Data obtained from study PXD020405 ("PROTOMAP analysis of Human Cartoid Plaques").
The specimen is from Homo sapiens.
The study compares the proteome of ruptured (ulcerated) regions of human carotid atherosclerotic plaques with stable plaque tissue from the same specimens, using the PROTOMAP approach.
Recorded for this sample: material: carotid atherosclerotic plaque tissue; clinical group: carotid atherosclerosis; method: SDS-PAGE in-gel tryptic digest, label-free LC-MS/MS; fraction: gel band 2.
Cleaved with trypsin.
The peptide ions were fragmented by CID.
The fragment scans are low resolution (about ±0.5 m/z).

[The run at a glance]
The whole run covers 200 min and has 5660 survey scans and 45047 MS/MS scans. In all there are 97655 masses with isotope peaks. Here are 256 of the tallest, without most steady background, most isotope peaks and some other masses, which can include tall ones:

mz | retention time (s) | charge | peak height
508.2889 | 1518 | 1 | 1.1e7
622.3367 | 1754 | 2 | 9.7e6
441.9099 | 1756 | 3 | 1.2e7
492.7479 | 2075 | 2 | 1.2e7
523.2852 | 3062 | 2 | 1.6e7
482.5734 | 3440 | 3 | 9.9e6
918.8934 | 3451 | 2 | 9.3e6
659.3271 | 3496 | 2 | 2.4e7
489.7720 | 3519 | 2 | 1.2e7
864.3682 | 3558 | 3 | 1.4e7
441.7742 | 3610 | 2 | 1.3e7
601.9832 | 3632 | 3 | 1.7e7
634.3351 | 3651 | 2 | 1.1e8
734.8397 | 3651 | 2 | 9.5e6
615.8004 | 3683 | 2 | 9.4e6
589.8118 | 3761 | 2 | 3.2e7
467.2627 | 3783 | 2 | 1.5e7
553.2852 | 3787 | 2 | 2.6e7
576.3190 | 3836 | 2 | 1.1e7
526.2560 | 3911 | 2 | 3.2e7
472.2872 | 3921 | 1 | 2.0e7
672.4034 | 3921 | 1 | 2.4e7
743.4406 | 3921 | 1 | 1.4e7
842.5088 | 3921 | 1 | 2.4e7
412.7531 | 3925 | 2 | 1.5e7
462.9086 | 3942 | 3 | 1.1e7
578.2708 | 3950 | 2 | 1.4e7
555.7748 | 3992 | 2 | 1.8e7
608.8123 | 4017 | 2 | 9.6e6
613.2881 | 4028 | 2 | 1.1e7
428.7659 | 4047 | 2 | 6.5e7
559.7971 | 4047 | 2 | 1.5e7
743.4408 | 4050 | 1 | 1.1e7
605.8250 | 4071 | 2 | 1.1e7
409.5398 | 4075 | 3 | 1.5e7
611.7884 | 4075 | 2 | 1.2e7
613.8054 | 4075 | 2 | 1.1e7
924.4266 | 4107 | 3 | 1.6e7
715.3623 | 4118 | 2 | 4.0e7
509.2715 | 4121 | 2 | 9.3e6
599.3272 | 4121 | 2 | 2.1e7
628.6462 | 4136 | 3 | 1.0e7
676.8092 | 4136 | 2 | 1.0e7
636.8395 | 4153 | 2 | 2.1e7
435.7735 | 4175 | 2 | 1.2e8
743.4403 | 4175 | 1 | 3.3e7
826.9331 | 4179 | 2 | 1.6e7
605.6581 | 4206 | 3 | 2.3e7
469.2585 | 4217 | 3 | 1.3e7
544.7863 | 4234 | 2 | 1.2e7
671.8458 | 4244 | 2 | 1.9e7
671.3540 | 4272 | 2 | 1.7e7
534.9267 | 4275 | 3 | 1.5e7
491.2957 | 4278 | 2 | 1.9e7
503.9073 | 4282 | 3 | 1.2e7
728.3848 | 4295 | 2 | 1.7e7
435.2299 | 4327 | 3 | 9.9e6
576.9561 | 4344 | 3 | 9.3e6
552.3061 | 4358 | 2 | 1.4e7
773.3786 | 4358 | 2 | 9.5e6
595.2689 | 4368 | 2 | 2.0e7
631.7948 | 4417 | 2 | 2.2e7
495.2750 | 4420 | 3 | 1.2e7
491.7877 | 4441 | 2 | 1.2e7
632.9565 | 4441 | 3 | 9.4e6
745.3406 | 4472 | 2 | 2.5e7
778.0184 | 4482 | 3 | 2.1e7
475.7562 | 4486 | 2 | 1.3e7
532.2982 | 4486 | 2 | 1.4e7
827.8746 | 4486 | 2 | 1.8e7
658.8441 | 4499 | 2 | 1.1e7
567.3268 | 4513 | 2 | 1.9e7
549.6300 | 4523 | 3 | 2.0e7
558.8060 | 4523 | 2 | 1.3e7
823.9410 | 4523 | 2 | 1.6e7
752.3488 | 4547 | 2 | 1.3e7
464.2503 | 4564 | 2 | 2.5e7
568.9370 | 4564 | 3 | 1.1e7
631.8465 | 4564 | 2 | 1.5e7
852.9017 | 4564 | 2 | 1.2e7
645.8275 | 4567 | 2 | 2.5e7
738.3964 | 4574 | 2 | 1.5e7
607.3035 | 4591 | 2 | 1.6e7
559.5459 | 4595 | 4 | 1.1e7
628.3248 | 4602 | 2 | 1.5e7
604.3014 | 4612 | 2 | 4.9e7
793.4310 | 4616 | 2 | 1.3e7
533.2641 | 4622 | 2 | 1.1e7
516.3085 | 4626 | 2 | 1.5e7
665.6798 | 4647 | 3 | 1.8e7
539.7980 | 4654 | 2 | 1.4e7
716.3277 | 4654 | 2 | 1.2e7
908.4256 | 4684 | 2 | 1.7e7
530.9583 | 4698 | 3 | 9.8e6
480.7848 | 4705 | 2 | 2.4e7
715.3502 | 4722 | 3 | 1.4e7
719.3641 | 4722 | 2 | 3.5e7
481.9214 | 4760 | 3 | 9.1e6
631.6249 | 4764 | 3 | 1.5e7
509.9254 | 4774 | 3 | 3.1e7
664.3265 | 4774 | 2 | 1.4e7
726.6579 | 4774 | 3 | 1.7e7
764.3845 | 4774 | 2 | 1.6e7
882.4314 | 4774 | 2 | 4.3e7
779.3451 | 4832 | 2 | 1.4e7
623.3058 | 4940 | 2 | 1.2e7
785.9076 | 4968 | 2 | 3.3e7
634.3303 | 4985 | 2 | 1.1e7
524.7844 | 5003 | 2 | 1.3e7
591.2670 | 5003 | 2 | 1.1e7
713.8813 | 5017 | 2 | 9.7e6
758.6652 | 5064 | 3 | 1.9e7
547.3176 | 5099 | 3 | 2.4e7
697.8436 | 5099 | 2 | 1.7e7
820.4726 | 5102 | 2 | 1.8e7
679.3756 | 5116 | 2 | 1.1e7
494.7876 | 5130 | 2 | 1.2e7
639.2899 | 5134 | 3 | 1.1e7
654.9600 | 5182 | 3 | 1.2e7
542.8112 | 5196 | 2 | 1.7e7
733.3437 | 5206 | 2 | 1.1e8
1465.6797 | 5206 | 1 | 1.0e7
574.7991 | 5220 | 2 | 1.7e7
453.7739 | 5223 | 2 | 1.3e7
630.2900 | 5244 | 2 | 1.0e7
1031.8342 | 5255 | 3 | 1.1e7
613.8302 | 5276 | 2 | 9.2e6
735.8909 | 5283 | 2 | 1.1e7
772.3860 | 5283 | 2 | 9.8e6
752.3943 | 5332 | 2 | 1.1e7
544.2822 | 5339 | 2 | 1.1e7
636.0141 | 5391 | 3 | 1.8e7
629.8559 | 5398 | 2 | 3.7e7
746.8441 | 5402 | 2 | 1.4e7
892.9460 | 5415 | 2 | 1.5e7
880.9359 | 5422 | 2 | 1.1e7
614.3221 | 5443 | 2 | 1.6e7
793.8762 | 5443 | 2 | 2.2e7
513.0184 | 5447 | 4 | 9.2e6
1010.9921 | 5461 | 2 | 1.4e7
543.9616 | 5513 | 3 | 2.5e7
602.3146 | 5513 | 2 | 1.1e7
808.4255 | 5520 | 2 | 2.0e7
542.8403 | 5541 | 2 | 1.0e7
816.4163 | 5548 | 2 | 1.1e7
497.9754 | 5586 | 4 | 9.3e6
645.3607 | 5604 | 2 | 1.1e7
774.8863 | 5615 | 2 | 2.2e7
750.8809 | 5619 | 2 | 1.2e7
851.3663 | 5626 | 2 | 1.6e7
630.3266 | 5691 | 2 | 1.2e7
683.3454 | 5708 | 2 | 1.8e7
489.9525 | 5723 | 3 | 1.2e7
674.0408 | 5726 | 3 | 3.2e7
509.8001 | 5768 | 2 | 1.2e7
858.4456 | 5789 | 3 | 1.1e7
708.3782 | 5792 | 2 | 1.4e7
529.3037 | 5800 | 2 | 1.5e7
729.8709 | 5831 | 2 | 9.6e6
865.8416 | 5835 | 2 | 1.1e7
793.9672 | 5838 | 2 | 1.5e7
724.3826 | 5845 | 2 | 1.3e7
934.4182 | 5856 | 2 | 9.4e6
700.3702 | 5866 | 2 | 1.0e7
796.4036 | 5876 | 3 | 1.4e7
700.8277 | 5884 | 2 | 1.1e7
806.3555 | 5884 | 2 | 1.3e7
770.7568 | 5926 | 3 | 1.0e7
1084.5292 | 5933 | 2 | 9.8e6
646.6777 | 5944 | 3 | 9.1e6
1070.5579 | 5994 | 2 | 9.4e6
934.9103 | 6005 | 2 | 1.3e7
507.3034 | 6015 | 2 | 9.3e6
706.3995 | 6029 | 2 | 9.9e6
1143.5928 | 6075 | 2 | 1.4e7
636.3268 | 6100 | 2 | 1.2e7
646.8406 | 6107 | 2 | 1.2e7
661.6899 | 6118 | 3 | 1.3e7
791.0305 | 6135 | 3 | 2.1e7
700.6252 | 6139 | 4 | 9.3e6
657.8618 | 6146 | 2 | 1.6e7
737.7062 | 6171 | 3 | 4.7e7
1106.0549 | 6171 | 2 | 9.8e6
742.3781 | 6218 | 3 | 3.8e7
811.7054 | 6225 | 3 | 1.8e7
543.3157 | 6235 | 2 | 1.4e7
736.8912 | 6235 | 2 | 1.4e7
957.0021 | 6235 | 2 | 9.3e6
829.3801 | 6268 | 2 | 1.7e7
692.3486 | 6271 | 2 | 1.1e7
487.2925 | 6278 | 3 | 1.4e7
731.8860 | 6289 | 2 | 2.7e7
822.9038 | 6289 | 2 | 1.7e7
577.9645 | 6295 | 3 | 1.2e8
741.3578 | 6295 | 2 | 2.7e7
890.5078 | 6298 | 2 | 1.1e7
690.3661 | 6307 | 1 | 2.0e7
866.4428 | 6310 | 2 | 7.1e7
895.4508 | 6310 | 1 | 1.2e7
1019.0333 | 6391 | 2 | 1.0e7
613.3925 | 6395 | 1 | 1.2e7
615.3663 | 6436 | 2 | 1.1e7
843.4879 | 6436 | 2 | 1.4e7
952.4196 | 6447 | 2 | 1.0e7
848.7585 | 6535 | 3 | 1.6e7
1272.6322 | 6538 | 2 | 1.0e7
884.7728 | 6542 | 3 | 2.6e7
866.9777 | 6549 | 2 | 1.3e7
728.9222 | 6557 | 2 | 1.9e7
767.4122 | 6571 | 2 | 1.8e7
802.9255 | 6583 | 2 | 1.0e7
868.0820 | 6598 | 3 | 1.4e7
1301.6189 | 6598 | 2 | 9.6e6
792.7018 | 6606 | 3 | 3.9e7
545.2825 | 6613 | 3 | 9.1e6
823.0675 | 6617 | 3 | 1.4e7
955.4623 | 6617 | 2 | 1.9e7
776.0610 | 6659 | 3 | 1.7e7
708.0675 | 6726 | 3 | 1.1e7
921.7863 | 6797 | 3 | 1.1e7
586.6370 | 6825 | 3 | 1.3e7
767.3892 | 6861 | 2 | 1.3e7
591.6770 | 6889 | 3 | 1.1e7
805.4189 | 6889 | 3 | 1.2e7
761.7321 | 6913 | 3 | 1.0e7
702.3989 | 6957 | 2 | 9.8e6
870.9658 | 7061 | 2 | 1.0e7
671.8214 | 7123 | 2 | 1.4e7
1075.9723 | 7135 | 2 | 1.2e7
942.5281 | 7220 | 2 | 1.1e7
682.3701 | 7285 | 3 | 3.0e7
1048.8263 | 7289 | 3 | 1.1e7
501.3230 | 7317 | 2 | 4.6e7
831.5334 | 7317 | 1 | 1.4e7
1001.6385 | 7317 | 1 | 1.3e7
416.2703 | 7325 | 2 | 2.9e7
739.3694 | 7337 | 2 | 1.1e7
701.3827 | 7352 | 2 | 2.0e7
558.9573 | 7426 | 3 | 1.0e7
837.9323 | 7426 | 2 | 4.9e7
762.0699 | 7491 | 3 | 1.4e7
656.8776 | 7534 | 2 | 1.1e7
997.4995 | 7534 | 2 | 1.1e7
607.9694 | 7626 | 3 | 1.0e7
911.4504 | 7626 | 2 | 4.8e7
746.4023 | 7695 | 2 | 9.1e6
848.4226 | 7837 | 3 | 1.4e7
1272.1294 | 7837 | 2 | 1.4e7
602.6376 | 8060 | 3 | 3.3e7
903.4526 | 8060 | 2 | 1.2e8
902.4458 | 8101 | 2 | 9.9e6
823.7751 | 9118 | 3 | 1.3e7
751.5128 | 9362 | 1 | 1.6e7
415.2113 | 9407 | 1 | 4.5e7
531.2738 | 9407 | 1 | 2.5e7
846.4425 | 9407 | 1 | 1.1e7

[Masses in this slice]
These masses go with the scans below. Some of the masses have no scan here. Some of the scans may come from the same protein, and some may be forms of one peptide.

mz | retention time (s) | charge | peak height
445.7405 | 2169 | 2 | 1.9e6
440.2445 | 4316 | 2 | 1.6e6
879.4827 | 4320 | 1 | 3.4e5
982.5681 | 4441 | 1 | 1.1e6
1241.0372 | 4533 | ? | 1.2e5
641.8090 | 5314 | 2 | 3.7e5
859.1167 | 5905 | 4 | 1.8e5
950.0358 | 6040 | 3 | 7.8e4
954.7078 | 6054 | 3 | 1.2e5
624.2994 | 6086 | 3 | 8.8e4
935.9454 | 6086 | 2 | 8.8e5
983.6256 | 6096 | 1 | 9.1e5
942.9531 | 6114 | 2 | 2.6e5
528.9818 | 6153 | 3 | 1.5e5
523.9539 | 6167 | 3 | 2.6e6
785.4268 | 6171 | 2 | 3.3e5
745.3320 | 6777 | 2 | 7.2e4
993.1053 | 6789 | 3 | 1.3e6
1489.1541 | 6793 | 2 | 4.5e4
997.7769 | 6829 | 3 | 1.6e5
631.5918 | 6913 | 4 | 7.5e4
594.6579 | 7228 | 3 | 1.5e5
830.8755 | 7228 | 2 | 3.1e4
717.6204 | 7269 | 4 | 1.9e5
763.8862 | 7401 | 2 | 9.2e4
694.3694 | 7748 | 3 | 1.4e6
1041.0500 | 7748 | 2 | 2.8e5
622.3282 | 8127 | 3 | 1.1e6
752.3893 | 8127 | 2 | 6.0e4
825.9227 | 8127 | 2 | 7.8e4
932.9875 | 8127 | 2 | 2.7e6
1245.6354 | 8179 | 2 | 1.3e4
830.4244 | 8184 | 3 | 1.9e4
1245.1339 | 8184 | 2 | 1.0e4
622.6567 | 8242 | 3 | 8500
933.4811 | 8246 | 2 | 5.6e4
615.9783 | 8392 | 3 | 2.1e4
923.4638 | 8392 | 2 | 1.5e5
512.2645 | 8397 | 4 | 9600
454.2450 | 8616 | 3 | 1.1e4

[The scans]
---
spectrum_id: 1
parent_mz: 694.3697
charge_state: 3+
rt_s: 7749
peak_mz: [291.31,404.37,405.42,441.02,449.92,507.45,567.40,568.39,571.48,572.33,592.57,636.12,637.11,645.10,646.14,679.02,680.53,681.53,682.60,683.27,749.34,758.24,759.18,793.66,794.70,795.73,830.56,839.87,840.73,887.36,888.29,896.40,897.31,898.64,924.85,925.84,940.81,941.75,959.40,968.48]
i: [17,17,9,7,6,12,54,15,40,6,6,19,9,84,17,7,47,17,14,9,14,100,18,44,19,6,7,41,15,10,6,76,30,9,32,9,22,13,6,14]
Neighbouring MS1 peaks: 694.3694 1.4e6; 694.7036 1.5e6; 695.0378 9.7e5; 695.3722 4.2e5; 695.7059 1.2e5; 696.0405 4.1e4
Leading candidate: RPELTETADQFILYLGSK 0.99
From: Laminin subunit alpha-4 (LAMA4, Q16363)
Assigned peaks:
y3 291.31
y4 404.37
b8++ 449.92
b9++ 507.45
y5 567.40
y5 M+1 568.39
b10++ 571.48
y10++ 592.57
b11-H2O++ 636.12
b11++ 645.10
y6 680.53
y6 M+1 681.53
b13++ 758.24
y7 or y14++ 793.66
b14-H2O++ 830.56
b14++ 839.87
b15++ 896.40
b8 898.64
b16++ 924.85
y8 940.81
y8 M+1 941.75
b17++ 968.48

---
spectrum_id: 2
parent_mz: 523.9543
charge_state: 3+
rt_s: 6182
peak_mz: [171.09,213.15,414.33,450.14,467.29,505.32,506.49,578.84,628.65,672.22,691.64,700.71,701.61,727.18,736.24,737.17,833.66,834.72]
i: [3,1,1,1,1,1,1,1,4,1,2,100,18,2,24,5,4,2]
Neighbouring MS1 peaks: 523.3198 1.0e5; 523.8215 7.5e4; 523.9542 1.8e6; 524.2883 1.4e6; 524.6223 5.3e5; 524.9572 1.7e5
Leading candidate: WQQQELIAELRR 0.60
From: Formin-like protein 3 (FMNL3, Q8IVF7), if the peptide is right
Assigned peaks:
y10++ 628.65

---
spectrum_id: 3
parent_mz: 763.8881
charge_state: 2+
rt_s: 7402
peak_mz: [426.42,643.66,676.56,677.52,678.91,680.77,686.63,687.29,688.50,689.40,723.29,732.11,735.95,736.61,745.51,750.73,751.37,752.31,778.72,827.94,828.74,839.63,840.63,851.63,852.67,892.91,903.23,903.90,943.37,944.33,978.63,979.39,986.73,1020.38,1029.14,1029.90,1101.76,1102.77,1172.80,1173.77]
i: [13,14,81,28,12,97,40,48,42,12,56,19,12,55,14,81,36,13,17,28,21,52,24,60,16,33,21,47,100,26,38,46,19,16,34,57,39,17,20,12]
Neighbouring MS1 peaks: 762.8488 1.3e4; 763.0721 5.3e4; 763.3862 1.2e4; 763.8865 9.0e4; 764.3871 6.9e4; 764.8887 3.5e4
Leading candidate: AVALADFYPFGAER 0.99
From: Sushi, nidogen and EGF-like domain-containing protein 1 (SNED1, Q8TER0)
Assigned peaks:
b5 426.42
y11++ 643.66
y6 676.56
y6 M+1 677.52
y7 839.63
y7 M+1 840.63
b8 851.63
b8 M+1 852.67
y8 986.73
y9 1101.76
y9 M+1 1102.77
y10 1172.80
y10 M+1 1173.77

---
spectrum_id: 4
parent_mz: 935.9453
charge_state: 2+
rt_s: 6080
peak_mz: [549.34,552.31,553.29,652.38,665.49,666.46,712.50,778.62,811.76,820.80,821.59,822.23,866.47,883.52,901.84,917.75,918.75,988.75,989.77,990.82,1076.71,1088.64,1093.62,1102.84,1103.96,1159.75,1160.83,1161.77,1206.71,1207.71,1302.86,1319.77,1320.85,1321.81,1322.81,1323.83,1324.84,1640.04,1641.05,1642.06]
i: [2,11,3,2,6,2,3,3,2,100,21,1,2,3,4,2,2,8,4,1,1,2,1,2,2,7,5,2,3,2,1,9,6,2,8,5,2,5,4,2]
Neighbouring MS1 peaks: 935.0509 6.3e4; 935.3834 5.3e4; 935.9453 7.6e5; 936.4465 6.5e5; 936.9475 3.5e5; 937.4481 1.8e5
Leading candidate: C[+57.0215]APGYYGNPLLIGSTC[+57.0215]K 0.99
From: Laminin subunit alpha-4 (LAMA4, Q16363)
Assigned peaks:
b5 549.34
y5 552.31
y5 M+1 553.29
y6 665.49
y6 M+1 666.46
b6 712.50
y7 778.62
y15++ 820.80
b8-NH3 866.47
b8 883.52
y9 988.75
y9 M+1 989.77
b10 1093.62
y11 1159.75
y11 M+1 1160.83
b11 1206.71
b11 M+1 1207.71
b12 1319.77
b12 M+1 1320.85
y12 1322.81
y12 M+1 1323.83
y15 1640.04
y15 M+1 1641.05

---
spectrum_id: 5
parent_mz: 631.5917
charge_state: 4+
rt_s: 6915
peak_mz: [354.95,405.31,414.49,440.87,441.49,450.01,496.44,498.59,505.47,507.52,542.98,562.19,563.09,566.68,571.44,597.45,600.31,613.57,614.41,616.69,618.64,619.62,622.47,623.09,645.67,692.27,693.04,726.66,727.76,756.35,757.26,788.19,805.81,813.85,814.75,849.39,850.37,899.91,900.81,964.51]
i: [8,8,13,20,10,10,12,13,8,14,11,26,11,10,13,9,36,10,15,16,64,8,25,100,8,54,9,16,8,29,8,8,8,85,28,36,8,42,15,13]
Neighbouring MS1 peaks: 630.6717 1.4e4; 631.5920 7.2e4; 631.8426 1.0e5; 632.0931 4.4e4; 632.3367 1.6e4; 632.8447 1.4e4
Relative to scan 1, the neutral mass is about 442.25 Da heavier. Recurring here: scan 1's b8++ and b9++. Moved by the same mass, divided by the ion's charge: that scan's y10++ to 813.85 (y14++ here).
Leading candidate: RPELTETADQFILYLGSKN[+0.9840]AKK 0.80
From: Laminin subunit alpha-4 (LAMA4, Q16363), if the peptide is right
Assigned peaks:
b7++ 414.49
b8++ 450.01
y9++ 505.47
b9++ 507.52
y14+++ 542.98
b10++ or y5-H2O 571.44
b5 597.45
y16+++ 600.31
y11++ 618.64
y12++ 692.27
y13++ 756.35
y14++ 813.85
y15++ 849.39
y16++ 899.91
y17++ 964.51

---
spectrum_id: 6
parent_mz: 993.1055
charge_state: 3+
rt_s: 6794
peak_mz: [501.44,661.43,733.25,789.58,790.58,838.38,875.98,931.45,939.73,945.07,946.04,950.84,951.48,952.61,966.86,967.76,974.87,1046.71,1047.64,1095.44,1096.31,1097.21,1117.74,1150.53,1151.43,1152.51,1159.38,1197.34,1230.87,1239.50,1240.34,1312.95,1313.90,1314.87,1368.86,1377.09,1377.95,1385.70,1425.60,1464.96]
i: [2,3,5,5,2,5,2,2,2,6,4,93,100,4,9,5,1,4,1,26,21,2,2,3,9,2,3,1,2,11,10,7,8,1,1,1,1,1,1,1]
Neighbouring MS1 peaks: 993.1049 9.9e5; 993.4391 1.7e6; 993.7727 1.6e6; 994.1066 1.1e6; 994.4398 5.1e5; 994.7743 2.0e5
Leading candidate: GAPQFC[+57.0215]QPC[+57.0215]PC[+57.0215]PLPHLANFAESC[+57.0215]YR 0.99
From: Laminin subunit alpha-4 (LAMA4, Q16363)
Assigned peaks:
b6 661.43
y12++ 733.25
y14++ 838.38
y23+++ 950.84
y16++ or b17++ 966.86
y18++ 1095.44
y19++ 1159.38
y10 1230.87
y20++ 1239.50
y21++ 1312.95
y12 1464.96

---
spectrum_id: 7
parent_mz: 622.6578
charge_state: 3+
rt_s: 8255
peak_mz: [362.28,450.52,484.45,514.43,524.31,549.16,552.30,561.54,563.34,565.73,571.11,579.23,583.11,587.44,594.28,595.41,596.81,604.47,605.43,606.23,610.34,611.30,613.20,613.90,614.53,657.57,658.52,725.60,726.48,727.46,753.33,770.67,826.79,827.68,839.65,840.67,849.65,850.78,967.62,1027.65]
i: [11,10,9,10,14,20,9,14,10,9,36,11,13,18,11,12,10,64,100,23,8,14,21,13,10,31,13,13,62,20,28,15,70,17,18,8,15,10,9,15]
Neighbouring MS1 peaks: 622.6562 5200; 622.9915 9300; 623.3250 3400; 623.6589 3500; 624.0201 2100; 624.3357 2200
Leading candidate: TLFPVVLEQLDDYN[+0.9840]AK 0.90
From: Laminin subunit alpha-4 (LAMA4, Q16363)
Assigned peaks:
b3 362.28
b8++ 450.52
y8++ 484.45
b9++ 514.43
y9++ 549.16
b10++ 571.11
y10++ 605.43
y5 611.30
b6 657.57
b6 M+1 658.52
y6 726.48
y6 M+1 727.46
y13++ 753.33
b7 770.67
y14++ 826.79
y7 839.65
y7 M+1 840.67
y8 967.62
b9 1027.65

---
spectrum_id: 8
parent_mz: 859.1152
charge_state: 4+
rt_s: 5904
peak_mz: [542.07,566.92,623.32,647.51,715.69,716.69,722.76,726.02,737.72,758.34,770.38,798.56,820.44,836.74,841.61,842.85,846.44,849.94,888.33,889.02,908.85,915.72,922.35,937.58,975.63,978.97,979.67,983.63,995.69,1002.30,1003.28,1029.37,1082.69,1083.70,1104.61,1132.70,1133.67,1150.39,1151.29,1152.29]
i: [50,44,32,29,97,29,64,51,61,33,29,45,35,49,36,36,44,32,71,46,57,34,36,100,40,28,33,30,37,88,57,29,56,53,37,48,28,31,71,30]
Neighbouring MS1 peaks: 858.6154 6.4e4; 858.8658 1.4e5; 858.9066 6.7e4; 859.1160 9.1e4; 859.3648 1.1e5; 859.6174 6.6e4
Leading candidate: not identified

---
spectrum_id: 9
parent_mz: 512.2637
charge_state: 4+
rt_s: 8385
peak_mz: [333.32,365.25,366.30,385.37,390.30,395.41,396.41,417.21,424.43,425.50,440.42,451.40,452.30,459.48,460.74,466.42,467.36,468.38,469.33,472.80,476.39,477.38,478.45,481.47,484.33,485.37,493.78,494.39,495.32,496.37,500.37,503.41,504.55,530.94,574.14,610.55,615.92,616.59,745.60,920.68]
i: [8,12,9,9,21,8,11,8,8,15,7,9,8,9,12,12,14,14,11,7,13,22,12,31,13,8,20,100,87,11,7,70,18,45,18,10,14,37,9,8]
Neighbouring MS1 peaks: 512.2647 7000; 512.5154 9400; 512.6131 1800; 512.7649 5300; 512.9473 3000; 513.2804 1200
Leading candidate: SLLSDVEELVEKENQASR 0.90
From: Laminin subunit alpha-4 (LAMA4, Q16363)
Assigned peaks:
y3 333.32
y8++ 481.47
b9++ 493.78
y9++ 530.94

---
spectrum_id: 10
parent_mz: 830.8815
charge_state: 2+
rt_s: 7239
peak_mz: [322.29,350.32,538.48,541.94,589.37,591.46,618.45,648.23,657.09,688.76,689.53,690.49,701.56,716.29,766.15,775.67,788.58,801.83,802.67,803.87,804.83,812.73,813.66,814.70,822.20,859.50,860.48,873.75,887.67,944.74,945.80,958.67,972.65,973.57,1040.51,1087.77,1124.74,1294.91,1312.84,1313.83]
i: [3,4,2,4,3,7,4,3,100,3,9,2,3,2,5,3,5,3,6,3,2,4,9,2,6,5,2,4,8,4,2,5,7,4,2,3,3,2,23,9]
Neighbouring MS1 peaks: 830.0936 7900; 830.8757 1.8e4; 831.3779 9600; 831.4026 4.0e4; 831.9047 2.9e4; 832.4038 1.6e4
Leading candidate: [-17.0265]-QC[+57.0215]SSLQTAIADAEQR 0.90
From: Keratin, type II cytoskeletal 75 (KRT75, O95678) (or a close relative), a common contaminant
Assigned peaks:
y5 618.45
y6 689.53
y6 M+1 690.49
y14++ 775.67
b7 788.58
y7 802.67
precursor-H2O++ 822.20
b8 859.50
b8 M+1 860.48
y8 873.75
b9 972.65
b9 M+1 973.57

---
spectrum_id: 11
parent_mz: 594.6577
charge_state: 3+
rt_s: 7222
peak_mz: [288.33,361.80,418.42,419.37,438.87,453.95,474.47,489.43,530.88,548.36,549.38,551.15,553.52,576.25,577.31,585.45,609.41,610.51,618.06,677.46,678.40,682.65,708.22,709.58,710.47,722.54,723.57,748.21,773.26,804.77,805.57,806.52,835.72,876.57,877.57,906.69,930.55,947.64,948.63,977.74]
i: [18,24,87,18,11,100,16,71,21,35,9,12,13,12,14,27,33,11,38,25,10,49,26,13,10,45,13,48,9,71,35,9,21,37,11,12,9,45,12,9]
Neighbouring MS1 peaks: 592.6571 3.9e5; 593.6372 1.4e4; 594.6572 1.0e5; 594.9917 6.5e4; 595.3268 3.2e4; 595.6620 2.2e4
Leading candidate: M[+15.9949]AVDMRRALFSSLLR 0.40 or MAVDM[+15.9949]RRALFSSLLR 0.35
From: Mitochondrial potassium channel ATP-binding subunit (ABCB8, Q9NUT2), if the peptide is right
Assigned peaks (best match):
y2 288.33
y6++ 361.80
y7++ 418.42
b7++ 438.87
y8++ 453.95
b8++ 474.47
y12+++ 489.43
b9++ 530.88
b12-H2O++ 682.65
y6 722.54
y6 M+1 723.57
b13++ 748.21
b14++ 804.77
y7 835.72
b7 876.57
b7 M+1 877.57
y8 906.69
b8-NH3 930.55
b8 947.64
b8 M+1 948.63

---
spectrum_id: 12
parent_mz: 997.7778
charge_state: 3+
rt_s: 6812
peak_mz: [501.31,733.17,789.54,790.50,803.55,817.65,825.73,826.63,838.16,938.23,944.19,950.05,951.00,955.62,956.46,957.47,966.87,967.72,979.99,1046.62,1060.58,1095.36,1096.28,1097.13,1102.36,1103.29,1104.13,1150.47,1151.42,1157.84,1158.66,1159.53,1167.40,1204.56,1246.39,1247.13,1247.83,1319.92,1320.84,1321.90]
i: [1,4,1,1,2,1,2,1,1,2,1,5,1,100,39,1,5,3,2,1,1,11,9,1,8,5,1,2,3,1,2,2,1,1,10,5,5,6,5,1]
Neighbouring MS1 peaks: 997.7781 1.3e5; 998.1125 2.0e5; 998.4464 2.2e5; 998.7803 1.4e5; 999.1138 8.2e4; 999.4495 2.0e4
Against scan 6, the neutral mass is about 14.02 Da heavier. Recurring here: scan 6's y12++. Moved by the same mass, divided by the ion's charge: scan 6's y20++ to 1246.39, y21++ to 1319.92.
Leading candidate: GAPQFC[+71.0371]QPC[+57.0215]PC[+57.0215]PLPHLANFAESC[+57.0215]YR 0.90
From: Laminin subunit alpha-4 (LAMA4, Q16363)
Assigned peaks:
y12++ 733.17
y16++ 966.87
y18++ or b19-H2O++ 1095.36
y20++ 1246.39
b22++ 1247.83
y21++ 1319.92

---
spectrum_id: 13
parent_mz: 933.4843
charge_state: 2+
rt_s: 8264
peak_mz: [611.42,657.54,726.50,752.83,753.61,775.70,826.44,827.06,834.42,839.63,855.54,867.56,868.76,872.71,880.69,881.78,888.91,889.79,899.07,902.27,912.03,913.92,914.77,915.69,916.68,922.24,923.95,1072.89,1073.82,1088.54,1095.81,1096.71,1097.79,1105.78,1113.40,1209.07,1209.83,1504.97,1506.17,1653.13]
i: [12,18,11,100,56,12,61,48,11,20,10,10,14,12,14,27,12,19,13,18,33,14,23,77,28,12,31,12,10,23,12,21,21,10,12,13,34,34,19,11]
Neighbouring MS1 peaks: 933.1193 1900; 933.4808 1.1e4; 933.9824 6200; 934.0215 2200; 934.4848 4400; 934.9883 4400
The same neutral mass as scan 7, in a different charge state and at about the same time. Recurring here: scan 7's b6, y5, y6, y7 and y14++.
Leading candidate: TLFPVVLEQLDDYN[+0.9840]AK 0.90
From: Laminin subunit alpha-4 (LAMA4, Q16363)
Assigned peaks:
y5 611.42
b6 657.54
y6 726.50
b7-H2O or y13++ 752.83
y14++ 826.44
y7 839.63
b8-H2O 881.78
y9 1096.71
y10 1209.83
y13 1504.97
y13 M+1 1506.17

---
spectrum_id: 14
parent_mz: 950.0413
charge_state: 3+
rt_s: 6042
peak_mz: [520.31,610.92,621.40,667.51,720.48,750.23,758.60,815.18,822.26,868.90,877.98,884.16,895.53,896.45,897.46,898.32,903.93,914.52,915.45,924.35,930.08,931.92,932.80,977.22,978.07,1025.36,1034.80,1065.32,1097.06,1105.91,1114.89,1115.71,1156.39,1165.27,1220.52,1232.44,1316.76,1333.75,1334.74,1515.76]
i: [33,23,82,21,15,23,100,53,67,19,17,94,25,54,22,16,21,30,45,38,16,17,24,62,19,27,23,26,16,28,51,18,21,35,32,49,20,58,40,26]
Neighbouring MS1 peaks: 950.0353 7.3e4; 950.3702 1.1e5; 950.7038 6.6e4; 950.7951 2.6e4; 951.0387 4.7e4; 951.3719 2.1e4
Leading candidate: C[+57.0215]DC[+57.0215]SGNSDPNLIFEDC[+57.0215]DEVTGQC[+57.0215]R 0.90
From: Laminin subunit alpha-4 (LAMA4, Q16363)
Assigned peaks:
y4 520.31
b11++ 610.92
y5 621.40
b12++ 667.51
y6 720.48
y12++ 758.60
y13++ 815.18
b8 896.45
b8 M+1 897.46
y16++ 977.22
y17++ 1034.80
b18++ 1065.32
b19++ 1114.89
b20++ 1165.27
b11 1220.52
b12 1333.75
b12 M+1 1334.74
y12 1515.76

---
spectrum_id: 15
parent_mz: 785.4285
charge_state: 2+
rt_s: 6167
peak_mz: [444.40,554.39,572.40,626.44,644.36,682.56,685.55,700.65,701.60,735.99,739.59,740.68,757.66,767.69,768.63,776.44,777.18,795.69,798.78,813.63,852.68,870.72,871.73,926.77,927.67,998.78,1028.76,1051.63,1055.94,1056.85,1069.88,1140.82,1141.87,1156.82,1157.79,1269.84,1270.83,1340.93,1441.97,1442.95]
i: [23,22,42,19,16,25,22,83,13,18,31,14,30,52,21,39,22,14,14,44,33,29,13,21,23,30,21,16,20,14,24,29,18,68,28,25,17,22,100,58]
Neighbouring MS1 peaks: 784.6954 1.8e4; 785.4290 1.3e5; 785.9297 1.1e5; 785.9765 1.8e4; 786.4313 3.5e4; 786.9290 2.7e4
Leading candidate: WQQQELIAELRR 0.90
From: Formin-like protein 3 (FMNL3, Q8IVF7)
Assigned peaks:
y3 444.40
b4-NH3 554.39
y5-H2O 626.44
y5 644.36
b5-H2O 682.56
b5 700.65
b5 M+1 701.60
y6 757.66
precursor-H2O++ 776.44
b6 813.63
y7 870.72
y7 M+1 871.73
b7 926.77

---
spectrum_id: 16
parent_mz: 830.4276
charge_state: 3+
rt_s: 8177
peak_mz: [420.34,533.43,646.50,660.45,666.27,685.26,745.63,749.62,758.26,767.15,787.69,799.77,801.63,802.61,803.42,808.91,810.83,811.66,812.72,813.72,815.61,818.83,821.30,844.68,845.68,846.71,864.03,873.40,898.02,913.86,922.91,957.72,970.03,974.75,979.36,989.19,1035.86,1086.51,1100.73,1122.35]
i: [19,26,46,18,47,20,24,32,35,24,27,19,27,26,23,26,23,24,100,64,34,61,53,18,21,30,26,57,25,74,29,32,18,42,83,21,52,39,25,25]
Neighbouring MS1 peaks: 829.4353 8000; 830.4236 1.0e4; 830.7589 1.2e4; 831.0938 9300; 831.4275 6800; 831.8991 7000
Leading candidate: VTFFGGSSSSPVNTFQTVLITDGK 0.90
From: Sushi, nidogen and EGF-like domain-containing protein 1 (SNED1, Q8TER0)
Assigned peaks:
y4 420.34
y5 533.43
y6 646.50
b14++ 685.26
y7 745.63
b15-H2O++ 749.62
y14++ 767.15
y15-H2O++ 801.63
y15++ 810.83
y8 846.71
b17-H2O++ 864.03
b17++ 873.40
b18-H2O++ 913.86
b18++ 922.91
b10 or y9-NH3 957.72
y9 974.75
b19++ 979.36
y20-H2O++ 989.19
b20++ 1035.86
b21++ 1086.51

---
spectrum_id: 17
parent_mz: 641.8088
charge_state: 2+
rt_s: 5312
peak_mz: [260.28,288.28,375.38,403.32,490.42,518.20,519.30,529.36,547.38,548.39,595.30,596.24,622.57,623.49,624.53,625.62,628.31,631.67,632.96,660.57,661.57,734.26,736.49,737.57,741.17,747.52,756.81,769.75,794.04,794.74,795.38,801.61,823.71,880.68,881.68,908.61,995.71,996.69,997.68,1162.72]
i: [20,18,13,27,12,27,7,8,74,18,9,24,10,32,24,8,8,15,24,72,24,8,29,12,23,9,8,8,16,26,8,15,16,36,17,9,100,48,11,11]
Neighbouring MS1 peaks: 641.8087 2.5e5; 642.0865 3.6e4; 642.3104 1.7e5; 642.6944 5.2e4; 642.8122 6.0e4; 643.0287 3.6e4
Leading candidate: C[+71.0371]LDGYIGDSIR 0.75
From: Laminin subunit alpha-4 (LAMA4, Q16363), if the peptide is right
Assigned peaks:
a2 260.28
b2 or y2 288.28
y3 or a3 375.38
b3 403.32
y4 490.42
y5-H2O 529.36
y5 547.38
y5 M+1 548.39
b5 623.49
precursor-H2O++ 632.96
y6 660.57
y6 M+1 661.57
b6 736.49
b6 M+1 737.57
y7 823.71
y8 880.68
y8 M+1 881.68
b8 908.61
y9 995.71
y9 M+1 996.69

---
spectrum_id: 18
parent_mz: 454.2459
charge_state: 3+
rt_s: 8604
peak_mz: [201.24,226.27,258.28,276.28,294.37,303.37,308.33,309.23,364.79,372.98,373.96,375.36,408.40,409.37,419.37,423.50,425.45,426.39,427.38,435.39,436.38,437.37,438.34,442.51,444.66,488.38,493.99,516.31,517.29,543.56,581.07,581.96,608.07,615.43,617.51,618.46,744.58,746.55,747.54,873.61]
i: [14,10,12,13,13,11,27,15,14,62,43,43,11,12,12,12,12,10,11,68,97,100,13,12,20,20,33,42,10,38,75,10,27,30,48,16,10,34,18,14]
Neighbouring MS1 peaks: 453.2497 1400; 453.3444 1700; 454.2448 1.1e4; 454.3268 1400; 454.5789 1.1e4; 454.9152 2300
Leading candidate: SLLSDVEELVEK 0.99
From: Laminin subunit alpha-4 (LAMA4, Q16363)
Assigned peaks:
b2 201.24
y2-H2O 258.28
y2 276.28
b6++ 308.33
b7++ 372.98
y3 375.36
y7++ 423.50
b8++ 437.37
y4 488.38
b9++ 493.99
b5 516.31
b5 M+1 517.29
b10++ 543.56
y10++ 581.07
b11++ 608.07
b6 615.43
y5 617.51
y5 M+1 618.46
b7 744.58
y6 746.55
y6 M+1 747.54
b8 873.61

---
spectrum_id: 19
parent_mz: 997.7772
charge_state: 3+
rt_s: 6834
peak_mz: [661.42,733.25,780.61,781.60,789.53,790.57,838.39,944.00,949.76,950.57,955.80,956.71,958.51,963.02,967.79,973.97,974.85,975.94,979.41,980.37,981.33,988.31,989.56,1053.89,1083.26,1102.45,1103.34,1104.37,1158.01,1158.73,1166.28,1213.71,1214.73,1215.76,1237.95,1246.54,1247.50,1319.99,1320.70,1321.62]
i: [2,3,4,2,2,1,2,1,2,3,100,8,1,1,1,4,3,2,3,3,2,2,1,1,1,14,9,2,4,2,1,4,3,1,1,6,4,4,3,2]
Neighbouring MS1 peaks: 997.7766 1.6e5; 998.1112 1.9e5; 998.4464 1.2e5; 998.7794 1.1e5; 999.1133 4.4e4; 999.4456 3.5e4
Leading candidate: GAPQFC[+57.0215]QPC[+57.0215]PC[+71.0371]PLPHLANFAESC[+57.0215]YR 0.35
From: Laminin subunit alpha-4 (LAMA4, Q16363), if the peptide is right
Assigned peaks:
y18++ 1102.45

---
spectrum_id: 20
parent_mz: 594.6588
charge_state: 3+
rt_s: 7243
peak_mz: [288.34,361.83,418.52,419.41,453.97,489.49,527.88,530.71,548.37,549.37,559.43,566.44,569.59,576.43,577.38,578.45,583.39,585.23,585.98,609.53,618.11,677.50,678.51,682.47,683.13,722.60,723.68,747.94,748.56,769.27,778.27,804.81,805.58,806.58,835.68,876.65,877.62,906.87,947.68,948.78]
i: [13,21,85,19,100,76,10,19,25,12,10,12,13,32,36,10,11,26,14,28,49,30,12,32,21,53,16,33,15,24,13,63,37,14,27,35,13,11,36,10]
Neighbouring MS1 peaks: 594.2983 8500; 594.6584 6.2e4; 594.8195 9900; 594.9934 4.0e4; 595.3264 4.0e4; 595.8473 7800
Leading candidate: MAVDM[+15.9949]RRALFSSLLR 0.75 or M[+15.9949]AVDMRRALFSSLLR 0.20
From: Mitochondrial potassium channel ATP-binding subunit (ABCB8, Q9NUT2)
Assigned peaks (best match):
y2 288.34
y7++ 418.52
y8++ 453.97
b12-H2O++ 682.47
y6 722.60
y6 M+1 723.68
b13++ 747.94
b14++ 804.81
y7 835.68
b7 876.65
b7 M+1 877.62
y8 906.87
b8 947.68
b8 M+1 948.78

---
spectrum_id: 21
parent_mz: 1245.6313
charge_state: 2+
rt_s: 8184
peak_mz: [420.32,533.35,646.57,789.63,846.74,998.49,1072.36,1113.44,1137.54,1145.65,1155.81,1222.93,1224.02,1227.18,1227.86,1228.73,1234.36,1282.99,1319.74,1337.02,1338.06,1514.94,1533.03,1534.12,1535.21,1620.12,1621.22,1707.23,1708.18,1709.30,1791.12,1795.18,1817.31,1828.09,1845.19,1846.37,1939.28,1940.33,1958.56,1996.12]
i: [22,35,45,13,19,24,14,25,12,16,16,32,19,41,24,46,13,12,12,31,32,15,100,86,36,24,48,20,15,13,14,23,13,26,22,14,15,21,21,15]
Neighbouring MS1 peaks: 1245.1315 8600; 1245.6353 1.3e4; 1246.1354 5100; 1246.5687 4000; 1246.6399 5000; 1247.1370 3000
Against scan 16, the neutral mass is about 0.99 Da heavier. Shared peaks include scan 16's y4, y5, y6 and y8.
Leading candidate: VTFFGGSSSSPVN[+0.9840]TFQTVLITDGK 0.75 or VTFFGGSSSSPVNTFQ[+0.9840]TVLITDGK 0.15
From: Sushi, nidogen and EGF-like domain-containing protein 1 (SNED1, Q8TER0)
Assigned peaks (best match):
y4 420.32
y5 533.35
y6 646.57
y8 846.74
y21++ 1072.36
y22++ 1145.65
y11 1222.93
y11 M+1 1224.02
y12 1338.06
y15 1621.22
y17 1795.18
b18-NH3 1828.09
b18 1845.19
b18 M+1 1846.37
y19 1939.28
b19-H2O 1940.33
y20 1996.12

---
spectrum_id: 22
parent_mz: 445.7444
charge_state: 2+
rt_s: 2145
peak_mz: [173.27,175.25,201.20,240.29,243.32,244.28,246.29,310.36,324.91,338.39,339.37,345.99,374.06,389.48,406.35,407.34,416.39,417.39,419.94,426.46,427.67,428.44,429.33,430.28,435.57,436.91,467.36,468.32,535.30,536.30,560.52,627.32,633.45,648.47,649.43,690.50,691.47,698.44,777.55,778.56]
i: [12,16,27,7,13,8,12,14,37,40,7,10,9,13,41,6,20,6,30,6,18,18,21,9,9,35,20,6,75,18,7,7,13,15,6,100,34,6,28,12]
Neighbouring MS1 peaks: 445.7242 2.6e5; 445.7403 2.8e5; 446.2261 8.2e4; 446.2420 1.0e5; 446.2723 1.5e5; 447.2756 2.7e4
Leading candidate: LSGNTSRR 0.35 or ISGNTSRR 0.35
From: Heterogeneous nuclear ribonucleoprotein C-like 1 (HNRNPCL1, O60812) (or a close relative), if the peptide is right
Assigned peaks (best match):
a2 173.27
y1 175.25
b2 201.20
b3-H2O 240.29
y6++ 345.99
y7++ 389.48
precursor-H2O++ 436.91
b6 560.52
y5 633.45
y6 690.50
y6 M+1 691.47
b7-H2O 698.44
y7 777.55
y7 M+1 778.56

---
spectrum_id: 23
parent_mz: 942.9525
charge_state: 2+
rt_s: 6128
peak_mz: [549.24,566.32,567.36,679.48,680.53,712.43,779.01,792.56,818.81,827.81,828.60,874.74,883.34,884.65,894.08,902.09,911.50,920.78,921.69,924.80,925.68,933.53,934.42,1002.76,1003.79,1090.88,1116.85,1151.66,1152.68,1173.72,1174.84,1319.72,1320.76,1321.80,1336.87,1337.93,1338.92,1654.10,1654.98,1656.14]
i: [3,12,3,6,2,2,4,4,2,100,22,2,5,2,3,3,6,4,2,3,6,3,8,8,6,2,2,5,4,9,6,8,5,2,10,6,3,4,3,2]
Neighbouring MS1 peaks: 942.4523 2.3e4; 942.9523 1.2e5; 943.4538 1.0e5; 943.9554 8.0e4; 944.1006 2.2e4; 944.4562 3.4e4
Relative to scan 4, this peptide measures about 14.01 Da heavier. The peaks in common include that scan's b6, b8 and b12. Shifted by that mass: scan 4's y5 to 566.32, y6 to 679.48, y7 to 792.56, y9 to 1002.76, y11 to 1173.72.
Leading candidate: C[+57.0215]APGYYGNPLLIGSTC[+71.0371]K 0.70
From: Laminin subunit alpha-4 (LAMA4, Q16363), if the peptide is right
Assigned peaks:
y5 566.32
y5 M+1 567.36
y6 679.48
y6 M+1 680.53
b6 712.43
y14++ 779.01
y7 792.56
y15++ 827.81
b8 883.34
y9 1002.76
y9 M+1 1003.79
y10 1116.85
y11 1173.72
y11 M+1 1174.84
b12 1319.72
b12 M+1 1320.76
y12 1336.87
y12 M+1 1337.93
y15 1654.10
y15 M+1 1654.98

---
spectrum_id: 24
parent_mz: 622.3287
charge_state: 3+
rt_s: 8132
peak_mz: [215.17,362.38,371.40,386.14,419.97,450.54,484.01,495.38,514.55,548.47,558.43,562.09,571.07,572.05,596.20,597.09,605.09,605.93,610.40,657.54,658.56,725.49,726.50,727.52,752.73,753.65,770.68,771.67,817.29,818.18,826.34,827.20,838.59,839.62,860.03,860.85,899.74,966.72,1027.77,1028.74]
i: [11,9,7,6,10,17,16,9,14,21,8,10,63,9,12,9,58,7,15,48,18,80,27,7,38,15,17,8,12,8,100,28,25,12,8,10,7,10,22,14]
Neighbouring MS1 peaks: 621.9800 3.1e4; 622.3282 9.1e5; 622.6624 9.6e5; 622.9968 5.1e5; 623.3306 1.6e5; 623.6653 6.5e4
Against scan 7, this peptide measures about 0.99 Da lighter. Recurring here: that scan's b7, b8++, b9, b9++, b10++, y8++, y10++ and y14++.
Leading candidate: TLFPVVLEQLDDYNAK 0.99
From: Laminin subunit alpha-4 (LAMA4, Q16363)
Assigned peaks:
b2 215.17
b3 362.38
b7++ 386.14
y7++ 419.97
b8++ 450.54
y8++ 484.01
y4 495.38
b9++ 514.55
y9++ 548.47
b5 558.43
b10-H2O++ 562.09
b10++ 571.07
y10++ 605.09
y5 610.40
b6 657.54
b6 M+1 658.56
y6 725.49
y6 M+1 726.50
y13++ 752.73
b7 770.68
b7 M+1 771.67
y14-H2O++ 817.29
y14++ 826.34
y7 838.59
y7 M+1 839.62
b15++ 860.03
b8 899.74
y8 966.72
b9 1027.77
b9 M+1 1028.74

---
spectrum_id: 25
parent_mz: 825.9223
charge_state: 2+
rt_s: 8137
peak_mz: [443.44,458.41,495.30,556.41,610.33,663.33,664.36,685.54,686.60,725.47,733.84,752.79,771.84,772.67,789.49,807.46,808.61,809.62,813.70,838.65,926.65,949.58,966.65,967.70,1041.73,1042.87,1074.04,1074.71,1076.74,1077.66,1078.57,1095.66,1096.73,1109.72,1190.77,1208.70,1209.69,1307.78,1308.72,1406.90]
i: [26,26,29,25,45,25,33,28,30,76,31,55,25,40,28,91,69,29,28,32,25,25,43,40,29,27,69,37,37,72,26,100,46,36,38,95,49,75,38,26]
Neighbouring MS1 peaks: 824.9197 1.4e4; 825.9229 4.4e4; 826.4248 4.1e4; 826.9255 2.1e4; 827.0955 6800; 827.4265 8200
Against scan 24, the neutral mass is about 214.13 Da lighter. The two peak together, so the shorter may have broken off the longer in the ion source. Shared peaks include scan 24's y4, y5, y6, y7, y8 and y13++. Moved by the same mass: scan 24's b6 to 443.44 (b4 here), b7 to 556.41 (b5 here), b8 to 685.54 (b6 here), b9 to 813.70 (b7 here).
Leading candidate: FPVVLEQLDDYNAK 0.99
From: Laminin subunit alpha-4 (LAMA4, Q16363)
Assigned peaks:
b4 443.44
y4 495.30
b5 556.41
y5 610.33
b6 685.54
y6 725.47
y13++ 752.79
b7 813.70
y7 838.65
b8 926.65
y8-NH3 949.58
y8 966.65
b9 1041.73
y9 1095.66
y9 M+1 1096.73
y10 1208.70
y10 M+1 1209.69
y11 1307.78
y11 M+1 1308.72
y12 1406.90

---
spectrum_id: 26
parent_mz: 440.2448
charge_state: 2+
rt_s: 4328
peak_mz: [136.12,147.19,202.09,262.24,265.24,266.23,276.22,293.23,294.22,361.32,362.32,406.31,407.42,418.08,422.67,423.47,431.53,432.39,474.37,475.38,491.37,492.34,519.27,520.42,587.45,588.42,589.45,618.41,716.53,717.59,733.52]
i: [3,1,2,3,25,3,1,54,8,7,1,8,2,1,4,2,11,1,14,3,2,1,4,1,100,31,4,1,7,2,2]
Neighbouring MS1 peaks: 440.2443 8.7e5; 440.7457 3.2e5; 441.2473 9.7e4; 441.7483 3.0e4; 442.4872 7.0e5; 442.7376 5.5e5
Leading candidate: YELIVDK 0.99
From: Laminin subunit alpha-4 (LAMA4, Q16363)
Assigned peaks:
y1 147.19
y2 262.24
a2 265.24
b2 293.23
y3 361.32
y3 M+1 362.32
b3 406.31
b3 M+1 407.42
precursor-H2O++ 431.53
y4 474.37
y4 M+1 475.38
a4 491.37
b4 519.27
b4 M+1 520.42
y5 587.45
y5 M+1 588.42
b5 618.41
y6 716.53
y6 M+1 717.59
b6 733.52

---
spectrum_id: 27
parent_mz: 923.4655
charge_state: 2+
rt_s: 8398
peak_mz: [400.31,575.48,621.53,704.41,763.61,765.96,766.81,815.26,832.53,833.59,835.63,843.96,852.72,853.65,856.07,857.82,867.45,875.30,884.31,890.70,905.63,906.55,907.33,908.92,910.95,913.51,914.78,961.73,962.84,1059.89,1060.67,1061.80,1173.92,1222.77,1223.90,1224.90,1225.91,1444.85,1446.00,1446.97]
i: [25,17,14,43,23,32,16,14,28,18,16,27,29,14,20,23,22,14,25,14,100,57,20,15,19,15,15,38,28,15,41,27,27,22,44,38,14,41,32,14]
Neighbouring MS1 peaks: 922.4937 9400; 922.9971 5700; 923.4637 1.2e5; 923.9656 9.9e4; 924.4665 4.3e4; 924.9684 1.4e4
Leading candidate: LSDVEELVEKENQASR 0.90
From: Laminin subunit alpha-4 (LAMA4, Q16363)
Assigned peaks:
y5 575.48
y6 704.41
y13++ 765.96
y7 832.53
y7 M+1 833.59
precursor-H2O++ 914.78
y8 961.73
y8 M+1 962.84
y9 1060.67
y9 M+1 1061.80

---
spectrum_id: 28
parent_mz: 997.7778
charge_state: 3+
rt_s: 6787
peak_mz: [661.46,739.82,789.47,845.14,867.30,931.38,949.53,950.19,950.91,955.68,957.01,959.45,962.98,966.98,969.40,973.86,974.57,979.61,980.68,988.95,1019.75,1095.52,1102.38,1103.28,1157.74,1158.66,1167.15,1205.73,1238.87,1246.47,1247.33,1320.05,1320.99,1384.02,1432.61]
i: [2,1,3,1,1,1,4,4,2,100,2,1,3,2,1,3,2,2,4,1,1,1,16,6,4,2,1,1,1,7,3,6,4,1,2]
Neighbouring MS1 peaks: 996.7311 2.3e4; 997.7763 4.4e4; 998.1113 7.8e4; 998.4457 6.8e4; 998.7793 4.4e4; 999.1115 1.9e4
Leading candidate: GAPQFC[+57.0215]QPC[+57.0215]PC[+57.0215]PLPHLANFAE[+14.0157]SC[+57.0215]YR 0.30
From: Laminin subunit alpha-4 (LAMA4, Q16363), if the peptide is right
Assigned peaks:
b7 789.47
y18++ 1102.38
y21++ 1320.05
y23++ 1432.61

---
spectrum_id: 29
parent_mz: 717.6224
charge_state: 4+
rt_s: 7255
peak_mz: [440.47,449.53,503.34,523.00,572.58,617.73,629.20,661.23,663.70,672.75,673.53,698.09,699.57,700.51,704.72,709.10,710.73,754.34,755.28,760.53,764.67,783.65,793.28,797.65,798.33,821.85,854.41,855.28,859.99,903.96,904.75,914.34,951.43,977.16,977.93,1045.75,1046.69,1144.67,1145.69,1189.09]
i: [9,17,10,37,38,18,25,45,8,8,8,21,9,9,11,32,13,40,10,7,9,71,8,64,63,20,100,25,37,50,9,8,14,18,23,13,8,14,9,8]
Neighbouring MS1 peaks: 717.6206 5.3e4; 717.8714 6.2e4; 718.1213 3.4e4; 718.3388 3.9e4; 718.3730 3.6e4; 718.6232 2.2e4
Leading candidate: QYNDGLSHFVISSVSPTRYELIVDK 0.99
From: Laminin subunit alpha-4 (LAMA4, Q16363)
Assigned peaks:
y7++ 440.47
y13+++ or b4-H2O 503.34
y12++ 710.73
y13++ 754.34
b7-H2O 760.53
y14++ 797.65
y15++ 854.41
y16++ 903.96
y17++ 977.16
y18++ 1045.75

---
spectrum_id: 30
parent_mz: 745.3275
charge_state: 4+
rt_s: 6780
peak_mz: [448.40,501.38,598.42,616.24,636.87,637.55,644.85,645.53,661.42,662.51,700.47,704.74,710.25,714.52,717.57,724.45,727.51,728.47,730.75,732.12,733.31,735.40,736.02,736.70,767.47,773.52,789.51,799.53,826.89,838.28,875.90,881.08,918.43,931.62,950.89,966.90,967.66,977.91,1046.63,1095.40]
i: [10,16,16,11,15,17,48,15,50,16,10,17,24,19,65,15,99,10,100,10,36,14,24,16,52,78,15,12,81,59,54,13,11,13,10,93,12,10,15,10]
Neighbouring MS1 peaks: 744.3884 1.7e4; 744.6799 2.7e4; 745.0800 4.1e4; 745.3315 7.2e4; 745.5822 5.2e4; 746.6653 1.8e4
Compared with scan 6, the neutral mass is about 0.99 Da heavier. The peaks in common include scan 6's b6, y12++ and y14++.
Leading candidate: GAPQFC[+57.0215]QPC[+57.0215]PC[+57.0215]PLPHLAN[+0.9840]FAESC[+57.0215]YR 0.80
From: Laminin subunit alpha-4 (LAMA4, Q16363), if the peptide is right
Assigned peaks:
b5 501.38
b6 661.42
b6 M+1 662.51
y5 714.52
y12++ 733.31
y19+++ 773.52
b7 789.51
y20+++ 826.89
y14++ 838.28
y21+++ 875.90
b17++ or y16++ 966.90
b9 1046.63

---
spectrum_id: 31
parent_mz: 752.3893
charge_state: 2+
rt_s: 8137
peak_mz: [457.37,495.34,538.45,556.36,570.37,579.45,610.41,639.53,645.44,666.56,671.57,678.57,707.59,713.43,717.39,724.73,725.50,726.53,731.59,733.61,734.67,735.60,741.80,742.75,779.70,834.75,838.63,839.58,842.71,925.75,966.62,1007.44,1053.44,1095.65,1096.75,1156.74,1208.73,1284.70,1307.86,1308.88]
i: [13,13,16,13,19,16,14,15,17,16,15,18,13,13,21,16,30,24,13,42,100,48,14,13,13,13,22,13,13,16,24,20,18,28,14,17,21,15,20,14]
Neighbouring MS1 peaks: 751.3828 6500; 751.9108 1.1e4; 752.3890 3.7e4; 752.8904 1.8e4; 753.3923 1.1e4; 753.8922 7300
Relative to scan 25, the neutral mass is about 147.07 Da lighter. The two peak together, so the shorter may have broken off the longer in the ion source. Shared peaks include scan 25's y4, y5, y6, y7, y8, y9, y10 and y11. Moved by the same mass: that scan's b6 to 538.45 (b5 here), b7 to 666.56 (b6 here), b8 to 779.70 (b7 here).
Leading candidate: PVVLEQLDDYNAK 0.99
From: Laminin subunit alpha-4 (LAMA4, Q16363)
Assigned peaks:
y4 495.34
b5 538.45
y5 610.41
b6 666.56
y6 725.50
b7 779.70
y7 838.63
y7 M+1 839.58
y8 966.62
y9 1095.65
y9 M+1 1096.75
y10 1208.73
y11 1307.86
y11 M+1 1308.88

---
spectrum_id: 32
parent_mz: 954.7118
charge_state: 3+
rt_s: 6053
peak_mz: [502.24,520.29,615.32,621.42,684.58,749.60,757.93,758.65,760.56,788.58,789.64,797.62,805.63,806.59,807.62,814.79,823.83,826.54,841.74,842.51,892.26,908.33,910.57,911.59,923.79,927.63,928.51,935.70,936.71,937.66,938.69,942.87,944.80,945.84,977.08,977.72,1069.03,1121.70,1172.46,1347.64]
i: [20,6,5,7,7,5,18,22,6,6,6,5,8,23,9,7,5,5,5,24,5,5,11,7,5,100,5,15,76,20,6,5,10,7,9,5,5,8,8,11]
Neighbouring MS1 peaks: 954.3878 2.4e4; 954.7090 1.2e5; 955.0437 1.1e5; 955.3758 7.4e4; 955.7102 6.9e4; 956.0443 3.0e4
Leading candidate: C[+71.0371]DC[+57.0215]SGNSDPNLIFEDC[+57.0215]DEVTGQC[+57.0215]R 0.35
From: Laminin subunit alpha-4 (LAMA4, Q16363), if the peptide is right
Assigned peaks:
y5 621.42
y12-H2O++ 749.60
y12++ 758.65
b8 910.57
b8 M+1 911.59
y16++ 977.08
b12 1347.64

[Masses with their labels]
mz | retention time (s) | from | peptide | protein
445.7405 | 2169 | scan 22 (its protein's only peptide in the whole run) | LSGNTSRR (only a guess) | HNRNPCL1 (or a close relative), if the peptide is right (rests on one peptide)
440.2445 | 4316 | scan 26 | YELIVDK | LAMA4
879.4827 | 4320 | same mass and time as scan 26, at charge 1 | YELIVDK | LAMA4
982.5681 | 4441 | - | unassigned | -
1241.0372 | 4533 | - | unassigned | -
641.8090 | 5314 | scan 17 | C[+71.0371]LDGYIGDSIR (uncertain) | LAMA4, if the peptide is right
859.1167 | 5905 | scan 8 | unassigned | -
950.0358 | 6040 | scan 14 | C[+57.0215]DC[+57.0215]SGNSDPNLIFEDC[+57.0215]DEVTGQC[+57.0215]R | LAMA4
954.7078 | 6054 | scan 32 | C[+71.0371]DC[+57.0215]SGNSDPNLIFEDC[+57.0215]DEVTGQC[+57.0215]R (only a guess) | LAMA4, if the peptide is right
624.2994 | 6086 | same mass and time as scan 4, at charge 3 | C[+57.0215]APGYYGNPLLIGSTC[+57.0215]K | LAMA4
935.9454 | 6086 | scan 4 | C[+57.0215]APGYYGNPLLIGSTC[+57.0215]K | LAMA4
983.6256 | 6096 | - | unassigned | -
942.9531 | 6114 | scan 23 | C[+57.0215]APGYYGNPLLIGSTC[+71.0371]K (uncertain) | LAMA4, if the peptide is right
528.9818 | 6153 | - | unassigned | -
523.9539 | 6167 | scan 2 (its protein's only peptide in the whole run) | WQQQELIAELRR (uncertain) | FMNL3, if the peptide is right (rests on one peptide)
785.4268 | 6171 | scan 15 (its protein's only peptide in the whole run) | WQQQELIAELRR | FMNL3 (rests on one peptide)
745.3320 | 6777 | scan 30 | GAPQFC[+57.0215]QPC[+57.0215]PC[+57.0215]PLPHLAN[+0.9840]FAESC[+57.0215]YR (uncertain) | LAMA4, if the peptide is right
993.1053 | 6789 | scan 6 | GAPQFC[+57.0215]QPC[+57.0215]PC[+57.0215]PLPHLANFAESC[+57.0215]YR | LAMA4
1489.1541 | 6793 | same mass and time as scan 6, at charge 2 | GAPQFC[+57.0215]QPC[+57.0215]PC[+57.0215]PLPHLANFAESC[+57.0215]YR | LAMA4
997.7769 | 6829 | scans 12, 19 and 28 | GAPQFC[+71.0371]QPC[+57.0215]PC[+57.0215]PLPHLANFAESC[+57.0215]YR | LAMA4
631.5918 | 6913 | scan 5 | RPELTETADQFILYLGSKN[+0.9840]AKK (uncertain) | LAMA4, if the peptide is right
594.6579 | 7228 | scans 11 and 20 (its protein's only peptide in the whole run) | MAVDM[+15.9949]RRALFSSLLR (site uncertain) | ABCB8 (rests on one peptide)
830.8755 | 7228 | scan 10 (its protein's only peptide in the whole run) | [-17.0265]-QC[+57.0215]SSLQTAIADAEQR | KRT75 (or a close relative), a contaminant (rests on one peptide)
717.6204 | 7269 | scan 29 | QYNDGLSHFVISSVSPTRYELIVDK | LAMA4
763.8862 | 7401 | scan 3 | AVALADFYPFGAER | SNED1
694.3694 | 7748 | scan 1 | RPELTETADQFILYLGSK | LAMA4
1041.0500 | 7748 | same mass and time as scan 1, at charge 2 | RPELTETADQFILYLGSK | LAMA4
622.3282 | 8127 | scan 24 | TLFPVVLEQLDDYNAK | LAMA4
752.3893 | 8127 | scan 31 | PVVLEQLDDYNAK | LAMA4
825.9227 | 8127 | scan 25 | FPVVLEQLDDYNAK | LAMA4
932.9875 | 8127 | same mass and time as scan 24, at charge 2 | TLFPVVLEQLDDYNAK | LAMA4
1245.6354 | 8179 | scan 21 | VTFFGGSSSSPVN[+0.9840]TFQTVLITDGK (uncertain) | SNED1
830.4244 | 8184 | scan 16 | VTFFGGSSSSPVNTFQTVLITDGK | SNED1
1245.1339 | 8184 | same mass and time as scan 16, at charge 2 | VTFFGGSSSSPVNTFQTVLITDGK | SNED1
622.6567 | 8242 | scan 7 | TLFPVVLEQLDDYN[+0.9840]AK | LAMA4
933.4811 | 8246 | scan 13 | TLFPVVLEQLDDYN[+0.9840]AK | LAMA4
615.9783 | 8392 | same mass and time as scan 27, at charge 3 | LSDVEELVEKENQASR | LAMA4
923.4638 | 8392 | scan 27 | LSDVEELVEKENQASR | LAMA4
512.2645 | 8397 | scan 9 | SLLSDVEELVEKENQASR | LAMA4
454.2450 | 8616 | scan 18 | SLLSDVEELVEK | LAMA4

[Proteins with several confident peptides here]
- Scans 1, 4, 6, 7, 9, 12, 13, 14, 18, 24, 25, 26, 27, 29 and 31: 12 peptides of Laminin subunit alpha-4 (LAMA4, Q16363). These scans cover residues 124-148, 169-185, 187-210, 348-365, 469-484, 871-888 and 1306-1330 of its 1823 residues. Scans 5, 17, 19, 23, 28, 30 and 32 may belong here too.
- Scans 3, 16 and 21: 2 peptides of Sushi, nidogen and EGF-like domain-containing protein 1 (SNED1, Q8TER0). These scans cover residues 25-38 and 157-180 of its 1413 residues.